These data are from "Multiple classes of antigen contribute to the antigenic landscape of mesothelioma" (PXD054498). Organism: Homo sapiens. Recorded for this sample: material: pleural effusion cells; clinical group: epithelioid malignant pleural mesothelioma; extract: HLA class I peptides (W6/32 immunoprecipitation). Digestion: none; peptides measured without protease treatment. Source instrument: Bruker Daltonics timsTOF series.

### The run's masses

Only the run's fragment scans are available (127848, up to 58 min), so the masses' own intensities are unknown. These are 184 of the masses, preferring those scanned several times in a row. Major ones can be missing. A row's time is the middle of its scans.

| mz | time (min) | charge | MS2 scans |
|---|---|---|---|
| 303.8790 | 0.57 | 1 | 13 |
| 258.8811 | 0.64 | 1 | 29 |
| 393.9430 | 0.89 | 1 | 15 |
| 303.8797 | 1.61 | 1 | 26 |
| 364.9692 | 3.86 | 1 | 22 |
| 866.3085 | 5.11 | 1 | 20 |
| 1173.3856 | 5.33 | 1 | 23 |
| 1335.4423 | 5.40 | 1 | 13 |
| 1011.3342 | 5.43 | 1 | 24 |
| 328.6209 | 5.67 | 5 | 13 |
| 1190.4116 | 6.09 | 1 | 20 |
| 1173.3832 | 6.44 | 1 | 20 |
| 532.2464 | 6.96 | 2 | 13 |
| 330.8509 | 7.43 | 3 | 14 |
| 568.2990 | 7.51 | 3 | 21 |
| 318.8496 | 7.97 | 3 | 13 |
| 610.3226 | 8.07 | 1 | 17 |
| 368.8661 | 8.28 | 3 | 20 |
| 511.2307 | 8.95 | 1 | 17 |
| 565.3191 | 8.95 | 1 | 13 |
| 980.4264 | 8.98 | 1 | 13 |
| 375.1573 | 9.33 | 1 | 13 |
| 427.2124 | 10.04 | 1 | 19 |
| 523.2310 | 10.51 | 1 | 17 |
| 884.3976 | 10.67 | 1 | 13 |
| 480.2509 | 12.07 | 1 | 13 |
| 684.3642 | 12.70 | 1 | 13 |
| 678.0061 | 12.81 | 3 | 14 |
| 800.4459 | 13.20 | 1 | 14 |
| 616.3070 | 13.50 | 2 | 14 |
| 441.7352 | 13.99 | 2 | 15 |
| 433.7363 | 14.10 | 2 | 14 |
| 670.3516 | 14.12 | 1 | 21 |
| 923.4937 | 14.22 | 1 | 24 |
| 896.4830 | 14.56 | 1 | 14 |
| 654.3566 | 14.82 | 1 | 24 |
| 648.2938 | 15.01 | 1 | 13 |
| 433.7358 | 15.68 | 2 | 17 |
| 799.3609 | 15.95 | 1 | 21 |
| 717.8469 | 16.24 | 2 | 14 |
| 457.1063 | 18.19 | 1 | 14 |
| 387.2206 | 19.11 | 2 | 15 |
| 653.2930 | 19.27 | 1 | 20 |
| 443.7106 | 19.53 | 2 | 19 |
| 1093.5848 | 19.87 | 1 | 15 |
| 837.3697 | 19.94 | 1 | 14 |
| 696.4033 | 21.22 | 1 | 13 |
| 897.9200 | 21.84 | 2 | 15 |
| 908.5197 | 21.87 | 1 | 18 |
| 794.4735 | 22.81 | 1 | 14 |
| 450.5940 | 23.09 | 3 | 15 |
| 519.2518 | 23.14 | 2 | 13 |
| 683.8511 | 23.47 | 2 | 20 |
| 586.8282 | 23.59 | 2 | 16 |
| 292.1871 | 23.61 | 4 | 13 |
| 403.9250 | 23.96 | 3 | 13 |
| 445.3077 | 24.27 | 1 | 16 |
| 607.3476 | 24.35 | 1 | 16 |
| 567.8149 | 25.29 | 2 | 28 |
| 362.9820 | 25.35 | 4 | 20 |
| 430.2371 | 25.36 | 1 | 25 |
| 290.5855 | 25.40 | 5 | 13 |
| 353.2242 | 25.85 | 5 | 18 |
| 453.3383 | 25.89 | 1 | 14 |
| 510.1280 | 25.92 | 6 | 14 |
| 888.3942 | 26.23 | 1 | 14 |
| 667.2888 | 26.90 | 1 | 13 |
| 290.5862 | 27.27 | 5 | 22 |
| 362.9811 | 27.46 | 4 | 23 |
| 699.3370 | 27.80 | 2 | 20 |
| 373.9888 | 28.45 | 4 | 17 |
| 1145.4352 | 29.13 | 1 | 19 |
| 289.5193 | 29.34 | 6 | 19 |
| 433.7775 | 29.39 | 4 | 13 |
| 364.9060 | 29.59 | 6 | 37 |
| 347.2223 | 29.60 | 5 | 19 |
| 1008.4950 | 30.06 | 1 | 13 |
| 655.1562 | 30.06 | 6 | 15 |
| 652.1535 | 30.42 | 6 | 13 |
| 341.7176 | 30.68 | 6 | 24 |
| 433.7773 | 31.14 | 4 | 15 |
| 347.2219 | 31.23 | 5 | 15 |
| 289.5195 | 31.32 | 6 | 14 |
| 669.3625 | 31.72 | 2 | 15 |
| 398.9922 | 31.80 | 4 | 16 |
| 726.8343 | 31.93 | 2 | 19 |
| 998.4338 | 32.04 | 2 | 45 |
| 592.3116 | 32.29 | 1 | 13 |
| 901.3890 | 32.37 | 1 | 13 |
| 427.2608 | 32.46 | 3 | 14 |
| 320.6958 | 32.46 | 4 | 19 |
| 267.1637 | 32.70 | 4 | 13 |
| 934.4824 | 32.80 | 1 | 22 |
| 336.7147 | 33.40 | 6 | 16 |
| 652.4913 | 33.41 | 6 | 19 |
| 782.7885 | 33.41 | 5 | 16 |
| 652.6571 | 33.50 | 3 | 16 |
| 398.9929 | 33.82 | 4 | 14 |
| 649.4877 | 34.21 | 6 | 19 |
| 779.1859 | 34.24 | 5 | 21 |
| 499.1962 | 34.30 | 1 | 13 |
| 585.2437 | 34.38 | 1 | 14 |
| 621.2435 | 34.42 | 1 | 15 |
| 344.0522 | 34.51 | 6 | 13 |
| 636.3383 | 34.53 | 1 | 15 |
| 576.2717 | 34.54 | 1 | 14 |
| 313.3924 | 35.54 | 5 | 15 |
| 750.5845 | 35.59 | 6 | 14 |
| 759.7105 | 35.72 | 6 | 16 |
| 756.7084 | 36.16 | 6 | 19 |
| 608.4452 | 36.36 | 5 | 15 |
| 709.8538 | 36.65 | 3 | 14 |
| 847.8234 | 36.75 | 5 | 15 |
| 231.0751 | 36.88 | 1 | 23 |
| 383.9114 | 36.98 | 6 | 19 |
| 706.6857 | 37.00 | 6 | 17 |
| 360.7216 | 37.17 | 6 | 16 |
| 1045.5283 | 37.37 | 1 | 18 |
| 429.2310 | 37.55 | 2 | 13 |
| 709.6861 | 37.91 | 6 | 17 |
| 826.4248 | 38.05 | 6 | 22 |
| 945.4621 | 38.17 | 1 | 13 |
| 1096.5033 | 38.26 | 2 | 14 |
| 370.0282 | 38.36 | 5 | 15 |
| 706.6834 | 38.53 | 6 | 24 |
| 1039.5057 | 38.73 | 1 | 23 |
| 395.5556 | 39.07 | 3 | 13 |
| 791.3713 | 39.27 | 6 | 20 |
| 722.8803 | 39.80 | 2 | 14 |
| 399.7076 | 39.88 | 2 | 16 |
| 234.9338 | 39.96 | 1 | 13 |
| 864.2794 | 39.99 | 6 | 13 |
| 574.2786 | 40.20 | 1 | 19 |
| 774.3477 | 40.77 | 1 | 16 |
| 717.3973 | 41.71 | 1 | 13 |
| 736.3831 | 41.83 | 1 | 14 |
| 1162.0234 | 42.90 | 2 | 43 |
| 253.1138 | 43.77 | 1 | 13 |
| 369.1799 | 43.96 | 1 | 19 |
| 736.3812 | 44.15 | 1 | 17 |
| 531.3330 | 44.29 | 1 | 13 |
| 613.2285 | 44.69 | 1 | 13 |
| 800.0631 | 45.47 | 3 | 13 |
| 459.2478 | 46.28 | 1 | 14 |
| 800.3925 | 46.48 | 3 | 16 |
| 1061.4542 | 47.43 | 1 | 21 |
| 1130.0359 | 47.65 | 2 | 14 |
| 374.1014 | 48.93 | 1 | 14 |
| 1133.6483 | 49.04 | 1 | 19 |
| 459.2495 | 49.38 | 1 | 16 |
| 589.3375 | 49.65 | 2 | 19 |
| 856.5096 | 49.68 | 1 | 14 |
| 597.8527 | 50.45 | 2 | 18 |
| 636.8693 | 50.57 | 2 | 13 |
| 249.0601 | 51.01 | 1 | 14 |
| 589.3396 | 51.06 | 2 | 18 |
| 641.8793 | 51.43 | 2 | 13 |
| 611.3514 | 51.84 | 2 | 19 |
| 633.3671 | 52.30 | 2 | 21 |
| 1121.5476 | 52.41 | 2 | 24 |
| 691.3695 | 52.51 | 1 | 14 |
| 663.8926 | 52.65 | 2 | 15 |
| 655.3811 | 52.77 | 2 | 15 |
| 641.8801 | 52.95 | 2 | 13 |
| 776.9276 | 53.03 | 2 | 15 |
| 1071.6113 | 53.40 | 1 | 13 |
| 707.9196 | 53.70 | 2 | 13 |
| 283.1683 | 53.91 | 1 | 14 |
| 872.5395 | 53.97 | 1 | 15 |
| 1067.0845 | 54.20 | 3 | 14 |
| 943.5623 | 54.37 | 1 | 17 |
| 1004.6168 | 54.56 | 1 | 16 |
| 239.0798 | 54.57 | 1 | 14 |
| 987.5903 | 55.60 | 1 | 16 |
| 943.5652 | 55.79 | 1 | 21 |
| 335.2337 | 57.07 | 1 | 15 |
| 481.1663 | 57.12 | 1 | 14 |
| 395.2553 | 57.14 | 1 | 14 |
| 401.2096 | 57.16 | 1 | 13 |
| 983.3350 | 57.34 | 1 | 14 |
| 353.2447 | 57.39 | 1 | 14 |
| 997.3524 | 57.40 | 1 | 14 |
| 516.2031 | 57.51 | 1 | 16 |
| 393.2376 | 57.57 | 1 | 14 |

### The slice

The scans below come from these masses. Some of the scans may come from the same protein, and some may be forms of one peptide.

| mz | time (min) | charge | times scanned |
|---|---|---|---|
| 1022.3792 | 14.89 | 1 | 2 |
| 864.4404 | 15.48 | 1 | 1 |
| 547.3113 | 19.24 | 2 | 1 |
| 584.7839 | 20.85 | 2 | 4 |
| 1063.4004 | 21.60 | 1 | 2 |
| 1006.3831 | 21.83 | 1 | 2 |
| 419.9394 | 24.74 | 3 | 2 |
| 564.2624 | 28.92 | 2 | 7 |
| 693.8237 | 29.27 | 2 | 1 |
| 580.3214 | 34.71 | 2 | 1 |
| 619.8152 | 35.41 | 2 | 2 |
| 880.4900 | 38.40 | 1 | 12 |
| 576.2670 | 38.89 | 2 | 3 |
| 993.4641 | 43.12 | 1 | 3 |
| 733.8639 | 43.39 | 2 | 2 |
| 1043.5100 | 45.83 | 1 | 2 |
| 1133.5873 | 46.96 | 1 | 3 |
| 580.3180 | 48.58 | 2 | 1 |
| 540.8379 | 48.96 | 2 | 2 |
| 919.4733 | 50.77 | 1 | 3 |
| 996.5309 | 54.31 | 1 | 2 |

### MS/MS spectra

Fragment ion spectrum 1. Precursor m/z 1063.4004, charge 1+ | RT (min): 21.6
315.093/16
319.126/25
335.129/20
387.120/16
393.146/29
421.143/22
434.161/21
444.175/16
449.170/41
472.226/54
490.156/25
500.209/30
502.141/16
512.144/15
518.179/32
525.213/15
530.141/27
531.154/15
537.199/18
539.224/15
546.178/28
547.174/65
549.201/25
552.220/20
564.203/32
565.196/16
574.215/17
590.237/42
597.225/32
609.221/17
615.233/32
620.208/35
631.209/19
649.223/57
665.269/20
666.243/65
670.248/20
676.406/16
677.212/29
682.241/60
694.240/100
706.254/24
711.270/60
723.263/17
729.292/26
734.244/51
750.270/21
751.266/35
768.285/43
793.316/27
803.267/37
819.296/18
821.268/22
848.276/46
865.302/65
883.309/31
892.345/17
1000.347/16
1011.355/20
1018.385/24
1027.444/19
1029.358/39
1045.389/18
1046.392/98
Fragment matches: 500.209 y_4 | 615.233 y_5 +D | 729.292 y_6 +N | 892.345 y_7 +Y | 335.129 b_3 +GNY | 449.170 b_4 +N | 564.203 b_5 +D | 711.270 b_6 +F | 768.285 b_7 +G | 597.225 y_5-H2O | 546.178 b_5-H2O | 547.174 b_5-NH3 | 694.240 b_6-NH3 | 750.270 b_7-H2O | 751.266 b_7-NH3 | 865.302 b_8-NH3 | 1045.389 prec-H2O | 1046.392 prec-NH3 | 434.161 int. NDFG
Candidate peptides:
1. GNYNDFGNY (firm)
Protein: Heterogeneous nuclear ribonucleoproteins A2/B1 (HNRNPA2B1, P22626) (or a close relative)

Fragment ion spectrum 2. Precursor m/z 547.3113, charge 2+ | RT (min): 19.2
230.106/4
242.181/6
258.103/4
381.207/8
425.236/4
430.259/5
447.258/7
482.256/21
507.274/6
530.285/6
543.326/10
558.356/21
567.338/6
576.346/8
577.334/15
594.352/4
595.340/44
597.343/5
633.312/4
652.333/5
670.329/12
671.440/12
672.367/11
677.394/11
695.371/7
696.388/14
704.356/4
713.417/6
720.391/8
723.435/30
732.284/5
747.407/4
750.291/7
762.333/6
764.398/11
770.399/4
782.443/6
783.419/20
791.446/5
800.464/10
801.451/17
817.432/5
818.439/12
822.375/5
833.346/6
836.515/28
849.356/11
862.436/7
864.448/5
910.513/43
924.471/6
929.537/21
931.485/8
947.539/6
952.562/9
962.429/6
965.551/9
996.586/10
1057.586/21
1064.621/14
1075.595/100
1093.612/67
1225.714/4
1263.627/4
Fragment matches: 381.207 y_3 +SKF | 482.256 y_4 +T | 595.340 y_5 +I | 723.435 y_6 +K | 836.515 y_7 +I | 965.551 y_8 +E | 258.103 b_2 +QE | 713.417 b_6 | 800.464 b_7 +S | 577.334 y_5-H2O | 947.539 y_8-H2O | 594.352 b_5-H2O | 696.388 b_6-NH3 | 782.443 b_7-H2O | 783.419 b_7-NH3 | 910.513 b_8-H2O | 230.106 a_2 | 1093.612 prec | 430.259 int. KITS
Candidate peptides:
1. QEIKITSKF (firm)
Protein: Oxysterol-binding protein 1 (OSBP, P22059)

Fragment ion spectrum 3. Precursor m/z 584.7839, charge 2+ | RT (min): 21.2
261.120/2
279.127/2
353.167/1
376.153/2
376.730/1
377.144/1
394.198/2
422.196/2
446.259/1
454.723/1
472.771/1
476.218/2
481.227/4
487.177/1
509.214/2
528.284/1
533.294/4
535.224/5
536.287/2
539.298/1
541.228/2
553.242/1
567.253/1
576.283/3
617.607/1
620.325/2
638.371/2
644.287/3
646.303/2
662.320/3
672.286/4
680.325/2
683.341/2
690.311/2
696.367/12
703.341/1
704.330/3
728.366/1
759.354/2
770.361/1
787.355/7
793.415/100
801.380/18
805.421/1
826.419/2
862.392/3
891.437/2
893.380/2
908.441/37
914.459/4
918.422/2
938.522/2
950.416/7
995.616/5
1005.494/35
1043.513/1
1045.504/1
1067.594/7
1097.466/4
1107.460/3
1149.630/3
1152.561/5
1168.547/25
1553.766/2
Fragment matches: 446.259 y_4 | 533.294 y_5 +S | 696.367 y_6 +Y | 793.415 y_7 +P | 908.441 y_8 +D | 454.723 y_8 2+ | 1005.494 y_9 +P | 261.120 b_2 +YP | 376.153 b_3 +D | 950.416 b_8 | 891.437 y_8-NH3 | 862.392 b_7-NH3 | 576.283 prec-NH3 2+ | 1168.547 prec | 662.320 int. PYSRAS
Candidate peptides:
1. YPDPYSRASL (firm)
Protein: Epiplakin (EPPK1, P58107)

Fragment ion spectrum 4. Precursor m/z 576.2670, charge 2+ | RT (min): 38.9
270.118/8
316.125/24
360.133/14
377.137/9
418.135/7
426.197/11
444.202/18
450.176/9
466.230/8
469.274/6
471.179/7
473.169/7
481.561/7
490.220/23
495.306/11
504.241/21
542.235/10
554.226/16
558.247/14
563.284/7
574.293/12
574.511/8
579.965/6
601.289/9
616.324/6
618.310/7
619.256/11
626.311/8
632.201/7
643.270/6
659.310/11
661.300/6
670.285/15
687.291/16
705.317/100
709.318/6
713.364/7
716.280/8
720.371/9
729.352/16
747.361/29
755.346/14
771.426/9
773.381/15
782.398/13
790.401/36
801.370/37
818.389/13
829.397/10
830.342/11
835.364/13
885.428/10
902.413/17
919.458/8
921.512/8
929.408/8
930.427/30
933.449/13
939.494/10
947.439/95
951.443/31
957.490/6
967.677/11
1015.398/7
Fragment matches: 951.443 y_7 | 444.202 b_4 | 558.247 b_5 +N | 705.317 b_6 +F | 818.389 b_7 +L | 947.439 b_8 +E | 316.125 y_2-H2O | 933.449 y_7-H2O | 426.197 b_4-H2O | 687.291 b_6-H2O | 801.370 b_7-NH3 | 929.408 b_8-H2O | 930.427 b_8-NH3 | 790.401 a_7 | 377.137 int. DNF | 490.220 int. DNFL | 504.241 int. NFLE
Candidate peptides:
1. AEKDNFLEW (firm)
Protein: Large subunit GTPase 1 homolog (LSG1, Q9H089)

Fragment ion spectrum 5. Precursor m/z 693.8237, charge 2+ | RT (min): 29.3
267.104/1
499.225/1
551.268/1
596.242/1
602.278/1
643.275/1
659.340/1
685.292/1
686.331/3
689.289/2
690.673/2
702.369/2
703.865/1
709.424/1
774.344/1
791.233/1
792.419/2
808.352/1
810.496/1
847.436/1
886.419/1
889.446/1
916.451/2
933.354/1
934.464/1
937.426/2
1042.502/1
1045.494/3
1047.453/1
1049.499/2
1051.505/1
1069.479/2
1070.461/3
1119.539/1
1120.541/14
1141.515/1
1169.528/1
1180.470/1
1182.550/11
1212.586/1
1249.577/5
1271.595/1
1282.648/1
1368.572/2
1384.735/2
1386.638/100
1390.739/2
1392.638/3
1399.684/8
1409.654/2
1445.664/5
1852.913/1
Fragment matches: 1049.499 y_8 | 1120.541 y_9 +A | 1249.577 y_10 +E | 267.104 b_2 +HE | 1069.479 b_9 | 1182.550 b_10 +L | 1386.638 prec
Candidate peptides:
1. HEAEESRVMLW (firm)
Protein: Oxysterol-binding protein 1 (OSBP, P22059)

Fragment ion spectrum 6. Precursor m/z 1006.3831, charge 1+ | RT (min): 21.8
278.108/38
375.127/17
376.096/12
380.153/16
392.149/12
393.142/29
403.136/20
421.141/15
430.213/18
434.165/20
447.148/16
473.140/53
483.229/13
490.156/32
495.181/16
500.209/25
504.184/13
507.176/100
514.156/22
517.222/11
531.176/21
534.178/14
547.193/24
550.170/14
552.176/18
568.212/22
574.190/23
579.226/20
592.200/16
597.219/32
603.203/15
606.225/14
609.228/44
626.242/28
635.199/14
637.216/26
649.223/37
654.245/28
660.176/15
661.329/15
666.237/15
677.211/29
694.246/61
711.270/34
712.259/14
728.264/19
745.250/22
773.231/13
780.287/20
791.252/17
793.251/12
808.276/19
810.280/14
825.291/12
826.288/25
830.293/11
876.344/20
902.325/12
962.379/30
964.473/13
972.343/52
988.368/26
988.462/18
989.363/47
Compared with scan 1, the neutral mass is about 57.02 Da lighter. The peaks in common include scan 1's y_4. Moved by the same mass: that scan's b_3 to 278.108 (b_2 here), b_4 to 392.149 (b_3 here), b_5 to 507.176 (b_4 here), b_6 to 654.245 (b_5 here), b_7 to 711.270 (b_6 here).
Fragment matches: 500.209 y_4 | 278.108 b_2 +NY | 392.149 b_3 +N | 507.176 b_4 +D | 654.245 b_5 +F | 711.270 b_6 +G | 825.291 b_7 +N | 597.219 y_5-H2O | 712.259 y_6-NH3 | 490.156 b_4-NH3 | 637.216 b_5-NH3 | 694.246 b_6-NH3 | 808.276 b_7-NH3 | 626.242 a_5 | 988.368 prec-H2O | 989.363 prec-NH3 | 434.165 int. NDFG
Candidate peptides:
1. NYNDFGNY (firm)
Protein: Heterogeneous nuclear ribonucleoproteins A2/B1 (HNRNPA2B1, P22626) (or a close relative)

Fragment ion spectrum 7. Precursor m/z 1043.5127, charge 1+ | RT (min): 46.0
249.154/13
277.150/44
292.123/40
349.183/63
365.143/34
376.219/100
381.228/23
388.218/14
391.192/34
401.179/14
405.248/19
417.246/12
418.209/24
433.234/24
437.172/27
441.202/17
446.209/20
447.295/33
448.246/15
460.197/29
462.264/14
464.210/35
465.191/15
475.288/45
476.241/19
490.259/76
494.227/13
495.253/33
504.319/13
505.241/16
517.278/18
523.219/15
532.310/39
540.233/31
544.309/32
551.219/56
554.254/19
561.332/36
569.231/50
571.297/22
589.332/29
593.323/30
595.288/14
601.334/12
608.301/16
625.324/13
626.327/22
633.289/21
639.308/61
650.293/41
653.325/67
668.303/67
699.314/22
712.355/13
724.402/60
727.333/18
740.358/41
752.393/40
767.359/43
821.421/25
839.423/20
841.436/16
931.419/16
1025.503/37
Fragment matches: 292.123 y_2 +SW | 569.231 y_5 +GGY | 668.303 y_6 +V | 767.359 y_7 +V | 277.150 b_2 +IY | 376.219 b_3 +V | 475.288 b_4 +V | 532.310 b_5 +G | 589.332 b_6 +G | 752.393 b_7 +Y | 839.423 b_8 +S | 437.172 y_3-H2O | 551.219 y_5-H2O | 650.293 y_6-H2O | 821.421 b_8-H2O | 249.154 a_2 | 447.295 a_4 | 504.319 a_5 | 561.332 a_6 | 724.402 a_7 | 1025.503 prec-H2O | 365.143 int. GGYS
Candidate peptides:
1. IYVVGGYSW (firm)
Protein: Kelch-like protein 9 (KLHL9, Q9P2J3) (or a close relative)

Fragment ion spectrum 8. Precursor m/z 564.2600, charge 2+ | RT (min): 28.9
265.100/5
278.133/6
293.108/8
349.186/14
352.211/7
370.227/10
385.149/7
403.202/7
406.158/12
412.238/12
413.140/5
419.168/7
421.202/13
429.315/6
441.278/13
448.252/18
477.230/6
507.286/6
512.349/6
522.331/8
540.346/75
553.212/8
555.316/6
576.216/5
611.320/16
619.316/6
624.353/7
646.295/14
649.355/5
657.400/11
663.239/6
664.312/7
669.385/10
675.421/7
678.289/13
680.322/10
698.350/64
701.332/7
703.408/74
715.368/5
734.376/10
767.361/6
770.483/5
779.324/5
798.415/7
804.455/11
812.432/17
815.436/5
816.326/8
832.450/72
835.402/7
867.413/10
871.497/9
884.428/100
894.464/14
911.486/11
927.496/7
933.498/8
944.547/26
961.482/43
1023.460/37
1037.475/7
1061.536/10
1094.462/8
Fragment matches: 349.186 y_3 +AKM | 448.252 y_4 +V | 611.320 y_5 +Y | 698.350 y_6 +S | 884.428 y_7 +W | 779.324 b_6 | 680.322 y_6-H2O | 867.413 y_7-NH3 | 413.140 b_3-NH3 | 663.239 b_5-NH3 | 421.202 int. SYVA
Candidate peptides:
1. NEWSYVAKM (firm)
Protein: Kelch-like protein 9 (KLHL9, Q9P2J3)

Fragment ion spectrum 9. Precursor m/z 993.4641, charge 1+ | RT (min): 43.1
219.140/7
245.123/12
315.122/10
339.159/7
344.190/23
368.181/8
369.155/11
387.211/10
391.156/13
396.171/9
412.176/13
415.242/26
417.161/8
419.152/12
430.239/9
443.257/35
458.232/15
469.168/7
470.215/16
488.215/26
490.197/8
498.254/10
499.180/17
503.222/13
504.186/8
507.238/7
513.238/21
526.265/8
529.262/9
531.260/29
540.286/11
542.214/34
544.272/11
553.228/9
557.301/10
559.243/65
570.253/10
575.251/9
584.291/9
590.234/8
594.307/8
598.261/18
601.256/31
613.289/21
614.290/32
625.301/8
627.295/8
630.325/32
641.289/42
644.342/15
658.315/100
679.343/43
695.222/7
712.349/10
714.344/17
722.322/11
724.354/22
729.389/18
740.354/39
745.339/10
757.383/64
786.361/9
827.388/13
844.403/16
Fragment matches: 679.343 y_6 | 315.122 b_3 +AEN | 412.176 b_4 +P | 559.243 b_5 +F | 658.315 b_6 +V | 757.383 b_7 +V | 844.403 b_8 +S | 542.214 b_5-NH3 | 641.289 b_6-NH3 | 740.354 b_7-NH3 | 827.388 b_8-NH3 | 630.325 a_6 | 729.389 a_7 | 344.190 int. PFV | 443.257 int. PFVV | 458.232 int. NPFV
Candidate peptides:
1. AENPFVVSM (firm)
Protein: Microtubule-associated serine/threonine-protein kinase 3 (MAST3, O60307) (or a close relative)

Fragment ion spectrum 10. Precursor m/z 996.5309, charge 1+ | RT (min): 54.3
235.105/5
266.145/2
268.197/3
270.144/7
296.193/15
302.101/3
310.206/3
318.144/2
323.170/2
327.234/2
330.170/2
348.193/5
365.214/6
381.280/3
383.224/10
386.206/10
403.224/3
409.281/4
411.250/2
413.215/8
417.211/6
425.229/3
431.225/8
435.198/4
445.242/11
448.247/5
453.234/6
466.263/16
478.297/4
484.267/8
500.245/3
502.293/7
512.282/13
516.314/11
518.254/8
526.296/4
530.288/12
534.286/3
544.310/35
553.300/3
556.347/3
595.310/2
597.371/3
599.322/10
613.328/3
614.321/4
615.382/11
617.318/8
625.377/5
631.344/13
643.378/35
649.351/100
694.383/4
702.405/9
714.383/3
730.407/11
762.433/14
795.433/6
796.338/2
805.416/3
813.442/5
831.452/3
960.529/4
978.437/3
Fragment matches: 453.234 y_4 | 649.351 y_6 +PV | 762.433 y_7 +L | 235.105 b_2 +SF | 348.193 b_3 +L | 445.242 b_4 +P | 544.310 b_5 +V | 643.378 b_6 +V | 730.407 b_7 +S | 831.452 b_8 +T | 534.286 y_5-H2O | 631.344 y_6-H2O | 526.296 b_5-H2O | 625.377 b_6-H2O | 813.442 b_8-H2O | 516.314 a_5 | 615.382 a_6 | 702.405 a_7 | 296.193 int. PVV | 310.206 int. LPV | 383.224 int. PVVS | 409.281 int. LPVV | 484.267 int. PVVST
Candidate peptides:
1. SFLPVVSTF (firm)
Protein: Solute carrier family 2, facilitated glucose transporter member 6 (SLC2A6, Q9UGQ3)

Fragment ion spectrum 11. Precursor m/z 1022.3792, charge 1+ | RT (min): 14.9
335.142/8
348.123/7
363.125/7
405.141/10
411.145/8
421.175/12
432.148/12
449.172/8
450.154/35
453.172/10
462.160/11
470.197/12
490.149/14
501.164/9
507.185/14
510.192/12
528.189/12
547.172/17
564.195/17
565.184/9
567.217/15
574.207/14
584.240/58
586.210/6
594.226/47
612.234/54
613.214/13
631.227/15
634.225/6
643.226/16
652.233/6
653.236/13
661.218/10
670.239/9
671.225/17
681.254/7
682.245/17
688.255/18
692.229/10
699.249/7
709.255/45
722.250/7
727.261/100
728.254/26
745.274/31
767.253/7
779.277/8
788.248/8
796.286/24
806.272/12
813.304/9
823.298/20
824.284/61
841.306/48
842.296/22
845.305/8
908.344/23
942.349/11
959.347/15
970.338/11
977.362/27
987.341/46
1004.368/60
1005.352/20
Fragment matches: 411.145 y_3 +DNY | 574.207 y_4 +Y | 631.227 y_5 +G | 688.255 y_6 +G | 745.274 y_7 +G | 908.344 y_8 +Y | 449.172 b_6 | 612.234 b_7 +Y | 727.261 b_8 +D | 841.306 b_9 +N | 613.214 y_5-H2O | 670.239 y_6-H2O | 671.225 y_6-NH3 | 728.254 y_7-NH3 | 594.226 b_7-H2O | 709.255 b_8-H2O | 823.298 b_9-H2O | 824.284 b_9-NH3 | 421.175 a_6 | 584.240 a_7 | 813.304 a_9 | 1004.368 prec-H2O | 1005.352 prec-NH3 | 450.154 int. GYDN | 842.296 b_9 13C
Candidate peptides:
1. GGYGGGYDNY (firm)
Protein: Heterogeneous nuclear ribonucleoproteins A2/B1 (HNRNPA2B1, P22626)

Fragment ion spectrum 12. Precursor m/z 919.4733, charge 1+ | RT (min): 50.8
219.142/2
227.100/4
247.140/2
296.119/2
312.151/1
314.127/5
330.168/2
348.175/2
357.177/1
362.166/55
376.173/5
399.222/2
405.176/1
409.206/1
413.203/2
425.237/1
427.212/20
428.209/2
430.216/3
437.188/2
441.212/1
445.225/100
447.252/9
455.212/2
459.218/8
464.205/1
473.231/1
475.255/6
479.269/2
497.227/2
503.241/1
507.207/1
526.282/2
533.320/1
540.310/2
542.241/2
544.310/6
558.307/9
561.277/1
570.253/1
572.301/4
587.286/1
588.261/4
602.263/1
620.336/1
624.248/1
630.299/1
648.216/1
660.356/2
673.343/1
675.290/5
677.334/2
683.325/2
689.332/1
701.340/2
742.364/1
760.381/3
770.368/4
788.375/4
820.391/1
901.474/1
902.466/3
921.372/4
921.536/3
Fragment matches: 348.175 y_3 +ESL | 445.225 y_4 +P | 558.307 y_5 +L | 673.343 y_6 +D | 820.391 y_7 +F | 247.140 b_2 +VF | 362.166 b_3 +D | 475.255 b_4 +L | 572.301 b_5 +P | 701.340 b_6 +E | 788.375 b_7 +S | 330.168 y_3-H2O | 427.212 y_4-H2O | 540.310 y_5-H2O | 683.325 b_6-H2O | 770.368 b_7-H2O | 219.142 a_2 | 447.252 a_4 | 544.310 a_5 | 760.381 a_7 | 901.474 prec-H2O | 902.466 prec-NH3 | 227.100 int. PE | 296.119 int. PES-H2O | 314.127 int. PES | 455.212 int. DLPE | 473.231 int. FDLP | 428.209 y_4-H2O 13C
Candidate peptides:
1. VFDLPESL (firm)
Protein: Kelch-like protein 9 (KLHL9, Q9P2J3) (or a close relative)

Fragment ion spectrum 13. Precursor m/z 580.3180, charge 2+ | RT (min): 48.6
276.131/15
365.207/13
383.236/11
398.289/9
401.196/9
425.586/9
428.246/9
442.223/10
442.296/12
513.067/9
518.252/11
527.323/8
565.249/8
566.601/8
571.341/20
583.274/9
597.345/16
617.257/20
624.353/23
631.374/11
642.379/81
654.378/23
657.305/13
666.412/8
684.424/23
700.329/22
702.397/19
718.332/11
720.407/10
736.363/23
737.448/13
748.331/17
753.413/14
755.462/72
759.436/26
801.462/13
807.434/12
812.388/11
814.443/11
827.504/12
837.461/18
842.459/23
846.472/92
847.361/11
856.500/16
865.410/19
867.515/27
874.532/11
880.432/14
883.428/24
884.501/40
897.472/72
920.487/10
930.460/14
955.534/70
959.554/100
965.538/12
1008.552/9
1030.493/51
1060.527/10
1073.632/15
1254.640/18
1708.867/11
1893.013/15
Fragment matches: 276.131 y_2 +AW | 518.252 y_4 +LE | 759.436 y_6 +KI | 846.472 y_7 +S | 959.554 y_8 +I | 401.196 b_4 | 642.379 b_6 +KI | 755.462 b_7 +L | 884.501 b_8 +E | 955.534 b_9 +A | 624.353 b_6-H2O | 737.448 b_7-H2O | 856.500 a_8 | 442.296 int. ISKI
Candidate peptides:
1. AEISKILEAW (firm)
Protein: Little elongation complex subunit 1 (ICE1, Q9Y2F5)

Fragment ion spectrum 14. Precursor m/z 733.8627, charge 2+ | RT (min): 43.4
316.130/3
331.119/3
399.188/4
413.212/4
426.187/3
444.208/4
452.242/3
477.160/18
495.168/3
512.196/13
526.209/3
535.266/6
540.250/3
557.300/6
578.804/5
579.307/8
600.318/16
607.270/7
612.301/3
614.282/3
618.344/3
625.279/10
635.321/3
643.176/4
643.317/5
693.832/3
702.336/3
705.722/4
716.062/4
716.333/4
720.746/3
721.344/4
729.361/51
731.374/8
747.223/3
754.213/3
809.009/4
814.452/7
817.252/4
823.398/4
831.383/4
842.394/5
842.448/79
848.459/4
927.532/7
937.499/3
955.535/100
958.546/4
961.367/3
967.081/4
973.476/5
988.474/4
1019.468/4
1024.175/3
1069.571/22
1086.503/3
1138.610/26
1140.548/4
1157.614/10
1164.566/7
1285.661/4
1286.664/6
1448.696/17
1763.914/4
Fragment matches: 512.196 y_4 | 625.279 y_5 +I | 600.318 b_5 | 729.361 b_6 +E | 842.448 b_7 +L | 955.535 b_8 +I | 1069.571 b_9 +N | 578.804 b_10 2+ +S | 1285.661 b_11 +E | 643.317 b_11 2+ | 495.168 y_4-NH3 | 607.270 y_5-H2O | 721.344 y_6-NH3 | 413.212 b_7-NH3 2+ | 1138.610 b_10-H2O | 814.452 a_7 | 927.532 a_8 | 316.130 int. WE | 331.119 int. NSE | 444.208 int. INSE | 1286.664 b_11 13C
Candidate peptides:
1. RVSAWELINSEY (firm)
Protein: Epiplakin (EPPK1, P58107)

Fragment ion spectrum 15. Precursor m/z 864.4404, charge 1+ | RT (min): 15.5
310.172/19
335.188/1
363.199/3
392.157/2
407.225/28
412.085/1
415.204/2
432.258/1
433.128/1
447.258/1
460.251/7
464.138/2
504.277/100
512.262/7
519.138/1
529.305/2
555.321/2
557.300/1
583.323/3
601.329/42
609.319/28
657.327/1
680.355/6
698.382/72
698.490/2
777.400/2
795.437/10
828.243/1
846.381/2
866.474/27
Fragment matches: 415.204 y_4 | 512.262 y_5 +P | 609.319 y_6 +P | 680.355 y_7 +A | 777.400 y_8 +P
Candidate peptides:
1. SPAPPPAEV (fair)
2. SPPAPTPTP (speculative)
Protein: Synaptopodin (SYNPO, Q8N3V7), if the peptide is right

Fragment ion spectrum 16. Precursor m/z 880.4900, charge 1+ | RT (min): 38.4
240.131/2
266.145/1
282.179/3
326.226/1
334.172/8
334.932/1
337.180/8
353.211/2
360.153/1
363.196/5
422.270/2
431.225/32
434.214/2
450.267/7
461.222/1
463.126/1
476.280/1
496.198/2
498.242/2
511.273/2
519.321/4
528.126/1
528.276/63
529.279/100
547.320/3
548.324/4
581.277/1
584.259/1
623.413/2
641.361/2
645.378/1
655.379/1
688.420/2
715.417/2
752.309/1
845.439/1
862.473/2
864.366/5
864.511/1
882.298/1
Fragment matches: 334.172 y_3 +PAF | 431.225 y_4 +P | 528.276 y_5 +P | 641.361 y_6 +L | 240.131 b_3 +APA | 353.211 b_4 +L | 450.267 b_5 +P | 547.320 b_6 +P | 715.417 b_8 +PA | 422.270 a_5 | 519.321 a_6 | 862.473 prec-H2O | 266.145 int. PPA | 282.179 int. PAL | 363.196 int. PPPA | 476.280 int. PALPP
Candidate peptides:
1. APALPPPAF (firm)
Protein: RNA-binding protein with multiple splicing (RBPMS, Q93062)

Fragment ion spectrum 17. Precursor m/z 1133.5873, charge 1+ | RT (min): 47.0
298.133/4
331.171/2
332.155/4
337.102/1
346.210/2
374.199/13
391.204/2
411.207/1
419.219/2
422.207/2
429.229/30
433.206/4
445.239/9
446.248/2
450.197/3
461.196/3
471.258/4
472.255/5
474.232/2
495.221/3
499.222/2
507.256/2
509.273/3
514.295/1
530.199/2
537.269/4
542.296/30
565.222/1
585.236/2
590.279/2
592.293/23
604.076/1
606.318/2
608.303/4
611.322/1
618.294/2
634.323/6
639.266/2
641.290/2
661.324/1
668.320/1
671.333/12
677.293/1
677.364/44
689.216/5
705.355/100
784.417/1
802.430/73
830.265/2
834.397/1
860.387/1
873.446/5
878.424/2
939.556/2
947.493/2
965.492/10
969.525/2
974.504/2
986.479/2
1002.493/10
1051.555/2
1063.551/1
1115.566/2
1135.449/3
Fragment matches: 429.229 y_4 | 592.293 y_5 +Y | 965.492 y_8 +YPL | 332.155 b_3 +APY | 542.296 b_5 +PL | 705.355 b_6 +Y | 873.446 b_8 +PA | 1002.493 b_9 +E | 947.493 y_8-H2O | 514.295 a_5 | 677.364 a_6 | 974.504 a_9 | 1115.566 prec-H2O | 298.133 int. PAE | 374.199 int. YPL | 445.239 int. LYPA | 461.196 int. YPAE | 471.258 int. PYPL | 537.269 int. YPLY | 634.323 int. PYPLY | 671.333 int. PLYPAE | 446.248 int. LYPA 13C
Candidate peptides:
1. APYPLYPAEL (firm)
Protein: RNA-binding protein with multiple splicing (RBPMS, Q93062)

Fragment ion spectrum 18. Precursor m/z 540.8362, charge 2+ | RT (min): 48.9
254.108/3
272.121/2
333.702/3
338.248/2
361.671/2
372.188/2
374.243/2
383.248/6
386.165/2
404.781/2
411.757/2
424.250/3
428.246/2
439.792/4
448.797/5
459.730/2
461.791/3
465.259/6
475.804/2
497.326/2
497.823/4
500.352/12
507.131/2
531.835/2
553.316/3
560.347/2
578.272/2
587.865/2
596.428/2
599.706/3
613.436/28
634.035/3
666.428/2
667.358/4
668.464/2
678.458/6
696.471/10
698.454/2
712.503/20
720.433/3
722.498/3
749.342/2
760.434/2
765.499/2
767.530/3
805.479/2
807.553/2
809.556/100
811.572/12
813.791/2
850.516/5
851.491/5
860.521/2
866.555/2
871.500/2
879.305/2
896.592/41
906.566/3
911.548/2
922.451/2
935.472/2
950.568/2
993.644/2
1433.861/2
Fragment matches: 500.352 y_4 | 613.436 y_5 +L | 712.503 y_6 +V | 809.556 y_7 +P | 896.592 y_8 +S | 448.797 y_8 2+ | 993.644 y_9 +P | 497.326 y_9 2+ | 272.121 b_3 +SPS | 850.516 b_8 | 439.792 y_8-H2O 2+ | 254.108 b_3-H2O | 531.835 prec-H2O 2+ | 678.458 int. PVLRLV
Candidate peptides:
1. SPSPVLRLVL (firm)
Protein: Eukaryotic translation initiation factor 4 gamma 3 (EIF4G3, O43432)

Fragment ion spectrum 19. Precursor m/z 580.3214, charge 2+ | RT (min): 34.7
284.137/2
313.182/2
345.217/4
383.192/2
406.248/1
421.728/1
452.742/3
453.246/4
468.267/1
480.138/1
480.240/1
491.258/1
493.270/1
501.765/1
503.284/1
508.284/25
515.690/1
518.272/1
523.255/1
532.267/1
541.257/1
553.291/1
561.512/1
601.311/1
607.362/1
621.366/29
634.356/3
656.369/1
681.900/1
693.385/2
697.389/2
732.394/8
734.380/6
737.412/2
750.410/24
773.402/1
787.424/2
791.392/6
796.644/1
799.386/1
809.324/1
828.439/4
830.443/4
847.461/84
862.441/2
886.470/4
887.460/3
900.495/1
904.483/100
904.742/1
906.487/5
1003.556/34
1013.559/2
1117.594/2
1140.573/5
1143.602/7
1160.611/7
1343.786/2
Fragment matches: 345.217 y_3 +GRL | 508.284 y_4 +Y | 621.366 y_5 +L | 750.410 y_6 +E | 847.461 y_7 +P | 904.483 y_8 +G | 452.742 y_8 2+ | 1003.556 y_9 +V | 313.182 b_4 | 491.258 y_4-NH3 | 732.394 y_6-H2O | 830.443 y_7-NH3 | 886.470 y_8-H2O | 887.460 y_8-NH3 | 493.270 y_9-H2O 2+ | 634.356 b_7-H2O | 383.192 int. VGPE
Candidate peptides:
1. GVVGPELYGRL (firm)
Protein: Epiplakin (EPPK1, P58107)

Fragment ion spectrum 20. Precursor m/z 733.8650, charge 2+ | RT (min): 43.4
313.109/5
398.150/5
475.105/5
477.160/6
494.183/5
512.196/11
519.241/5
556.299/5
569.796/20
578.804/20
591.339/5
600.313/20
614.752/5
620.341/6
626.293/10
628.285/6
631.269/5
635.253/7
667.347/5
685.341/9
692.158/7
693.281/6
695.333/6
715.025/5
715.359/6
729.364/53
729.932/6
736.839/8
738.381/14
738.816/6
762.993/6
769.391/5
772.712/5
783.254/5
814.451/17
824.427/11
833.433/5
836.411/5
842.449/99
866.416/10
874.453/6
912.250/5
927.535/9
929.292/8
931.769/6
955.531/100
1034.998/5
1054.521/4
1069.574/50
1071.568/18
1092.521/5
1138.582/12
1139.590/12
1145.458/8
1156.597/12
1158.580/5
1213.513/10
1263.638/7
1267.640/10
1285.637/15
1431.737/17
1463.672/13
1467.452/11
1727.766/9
The same precursor as scan 14 and at about the same time. Shared peaks include that scan's b_5, b_6, b_7, b_8, b_9, b_10 2+, b_11 and y_4.
Fragment matches: 398.150 y_3 +SEY | 512.196 y_4 +N | 600.313 b_5 | 729.364 b_6 +E | 842.449 b_7 +L | 955.531 b_8 +I | 1069.574 b_9 +N | 1156.597 b_10 +S | 578.804 b_10 2+ | 1285.637 b_11 +E | 494.183 y_4-H2O | 824.427 b_7-H2O | 1138.582 b_10-H2O | 1139.590 b_10-NH3 | 569.796 b_10-H2O 2+ | 1267.640 b_11-H2O | 814.451 a_7 | 927.535 a_8
Candidate peptides:
1. RVSAWELINSEY (firm)
Protein: Epiplakin (EPPK1, P58107)

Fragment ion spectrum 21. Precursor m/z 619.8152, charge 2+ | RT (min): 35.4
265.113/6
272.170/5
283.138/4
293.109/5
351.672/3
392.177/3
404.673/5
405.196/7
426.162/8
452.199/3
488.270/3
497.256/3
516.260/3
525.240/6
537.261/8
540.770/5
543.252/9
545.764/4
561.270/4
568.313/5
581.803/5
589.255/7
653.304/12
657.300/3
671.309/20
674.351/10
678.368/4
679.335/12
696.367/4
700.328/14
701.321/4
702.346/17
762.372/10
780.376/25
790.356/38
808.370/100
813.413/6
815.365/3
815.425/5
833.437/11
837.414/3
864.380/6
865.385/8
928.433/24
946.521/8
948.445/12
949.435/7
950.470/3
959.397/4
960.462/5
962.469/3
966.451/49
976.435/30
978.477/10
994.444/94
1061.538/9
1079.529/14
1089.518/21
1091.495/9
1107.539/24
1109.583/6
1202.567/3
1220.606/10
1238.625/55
Fragment matches: 568.313 y_4 | 696.367 y_5 +Q | 833.437 y_6 +H | 946.521 y_7 +L | 1109.583 y_8 +Y | 293.109 b_2 +EY | 543.252 b_4 +LH | 671.309 b_5 +Q | 808.370 b_6 +H | 994.444 b_7 +W | 1107.539 b_8 +I | 525.240 b_4-H2O | 653.304 b_5-H2O | 790.356 b_6-H2O | 976.435 b_7-H2O | 1089.518 b_8-H2O | 545.764 b_8-NH3 2+ | 265.113 a_2 | 780.376 a_6 | 966.451 a_7 | 1079.529 a_8 | 1238.625 prec | 452.199 int. QHW | 516.260 int. LHQH | 589.255 int. HQHW
Candidate peptides:
1. EYLHQHWIL (firm)
Protein: Cyclin-dependent kinase 7 (CDK7, P50613)

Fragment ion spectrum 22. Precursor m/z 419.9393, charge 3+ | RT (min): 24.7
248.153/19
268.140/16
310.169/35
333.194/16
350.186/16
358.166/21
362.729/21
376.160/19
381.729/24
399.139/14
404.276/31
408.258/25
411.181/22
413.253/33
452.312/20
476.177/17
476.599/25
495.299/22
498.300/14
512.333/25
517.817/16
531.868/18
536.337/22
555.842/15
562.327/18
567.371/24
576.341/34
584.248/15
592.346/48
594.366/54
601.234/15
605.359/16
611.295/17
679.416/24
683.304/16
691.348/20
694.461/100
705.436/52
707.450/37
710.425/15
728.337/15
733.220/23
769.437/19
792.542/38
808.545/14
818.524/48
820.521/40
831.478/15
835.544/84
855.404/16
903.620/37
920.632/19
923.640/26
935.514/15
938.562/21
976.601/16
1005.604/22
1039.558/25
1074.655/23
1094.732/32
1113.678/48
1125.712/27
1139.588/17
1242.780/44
Fragment matches: 310.169 y_2 +KY | 536.337 y_4 +LL | 413.253 b_3 +KQR | 512.333 b_4 +V | 835.544 b_7 +PIL | 495.299 b_4-NH3 | 248.153 b_4-NH3 2+ | 592.346 b_5-NH3 | 705.436 b_6-NH3 | 818.524 b_7-NH3
Candidate peptides:
1. KQRVPILLKY (firm)
Protein: Eukaryotic translation initiation factor 4 gamma 3 (EIF4G3, O43432)

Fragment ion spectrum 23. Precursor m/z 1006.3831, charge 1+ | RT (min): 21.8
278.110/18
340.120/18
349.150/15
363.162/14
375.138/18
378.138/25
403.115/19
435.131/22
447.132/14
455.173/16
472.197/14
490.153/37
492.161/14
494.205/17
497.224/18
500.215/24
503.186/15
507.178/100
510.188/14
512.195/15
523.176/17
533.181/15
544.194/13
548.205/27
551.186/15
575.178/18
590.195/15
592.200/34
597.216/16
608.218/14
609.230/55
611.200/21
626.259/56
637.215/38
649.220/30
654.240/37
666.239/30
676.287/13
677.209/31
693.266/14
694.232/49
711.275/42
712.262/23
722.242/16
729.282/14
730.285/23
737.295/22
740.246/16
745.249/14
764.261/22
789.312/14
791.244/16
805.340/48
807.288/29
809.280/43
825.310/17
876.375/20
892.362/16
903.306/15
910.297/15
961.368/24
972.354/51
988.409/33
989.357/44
The same precursor as scan 6 and at about the same time. Recurring here: that scan's b_2, b_4, b_5, b_6, b_7 and y_4.
Fragment matches: 500.215 y_4 | 729.282 y_6 +ND | 892.362 y_7 +Y | 278.110 b_2 +NY | 507.178 b_4 +ND | 654.240 b_5 +F | 711.275 b_6 +G | 825.310 b_7 +N | 597.216 y_5-H2O | 712.262 y_6-NH3 | 490.153 b_4-NH3 | 637.215 b_5-NH3 | 693.266 b_6-H2O | 694.232 b_6-NH3 | 807.288 b_7-H2O | 626.259 a_5 | 988.409 prec-H2O | 989.357 prec-NH3
Candidate peptides:
1. NYNDFGNY (firm)
Protein: Heterogeneous nuclear ribonucleoproteins A2/B1 (HNRNPA2B1, P22626) (or a close relative)

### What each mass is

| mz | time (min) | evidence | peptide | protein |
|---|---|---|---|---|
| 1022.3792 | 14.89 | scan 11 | GGYGGGYDNY | HNRNPA2B1 |
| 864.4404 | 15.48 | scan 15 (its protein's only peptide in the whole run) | SPAPPPAEV (uncertain) | SYNPO, if the peptide is right (rests on one peptide) |
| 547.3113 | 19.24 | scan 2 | QEIKITSKF | OSBP |
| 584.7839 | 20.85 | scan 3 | YPDPYSRASL | EPPK1 |
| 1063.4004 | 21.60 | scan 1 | GNYNDFGNY | HNRNPA2B1 (or a close relative) |
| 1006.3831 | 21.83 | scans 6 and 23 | NYNDFGNY | HNRNPA2B1 (or a close relative) |
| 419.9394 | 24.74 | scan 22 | KQRVPILLKY | EIF4G3 |
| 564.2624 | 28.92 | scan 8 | NEWSYVAKM | KLHL9 |
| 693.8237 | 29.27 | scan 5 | HEAEESRVMLW | OSBP |
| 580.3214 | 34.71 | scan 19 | GVVGPELYGRL | EPPK1 |
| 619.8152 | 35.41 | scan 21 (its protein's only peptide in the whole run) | EYLHQHWIL | CDK7 (rests on one peptide) |
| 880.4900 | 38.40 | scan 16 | APALPPPAF | RBPMS |
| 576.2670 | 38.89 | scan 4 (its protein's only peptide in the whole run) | AEKDNFLEW | LSG1 (rests on one peptide) |
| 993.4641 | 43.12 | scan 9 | AENPFVVSM | MAST3 (or a close relative) |
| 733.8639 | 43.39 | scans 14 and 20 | RVSAWELINSEY | EPPK1 |
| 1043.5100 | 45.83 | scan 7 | IYVVGGYSW | KLHL9 (or a close relative) |
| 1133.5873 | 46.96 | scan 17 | APYPLYPAEL | RBPMS |
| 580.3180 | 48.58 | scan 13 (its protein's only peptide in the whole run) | AEISKILEAW | ICE1 (rests on one peptide) |
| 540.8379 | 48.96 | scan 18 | SPSPVLRLVL | EIF4G3 |
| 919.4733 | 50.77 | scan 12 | VFDLPESL | KLHL9 (or a close relative) |
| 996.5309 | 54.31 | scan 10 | SFLPVVSTF | SLC2A6 |

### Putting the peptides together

- Scans 1, 6, 11 and 23: 3 peptides of Heterogeneous nuclear ribonucleoproteins A2/B1 (HNRNPA2B1, P22626). These scans cover residues 281-290 and 298-306 of its 353 residues. 2 of the peptides could also come from a close relative.
- Scans 2 and 5: 2 peptides of Oxysterol-binding protein 1 (OSBP, P22059). These scans cover residues 541-549 and 671-681 of its 807 residues.
- Scans 3, 14, 19 and 20: 3 peptides of Epiplakin (EPPK1, P58107). These scans cover residues 830-841, 991-1001 and 1327-1336 of its 5088 residues.
- Scans 7, 8 and 12: 3 peptides of Kelch-like protein 9 (KLHL9, Q9P2J3). These scans cover residues 424-432, 547-555 and 577-584 of its 617 residues. 2 of the peptides could also come from a close relative.
- Scans 16 and 17: 2 peptides of RNA-binding protein with multiple splicing (RBPMS, Q93062). These scans cover residues 149-167 of its 196 residues.
- Scans 18 and 22: 2 peptides of Eukaryotic translation initiation factor 4 gamma 3 (EIF4G3, O43432). These scans cover residues 230-239 and 1490-1499 of its 1585 residues.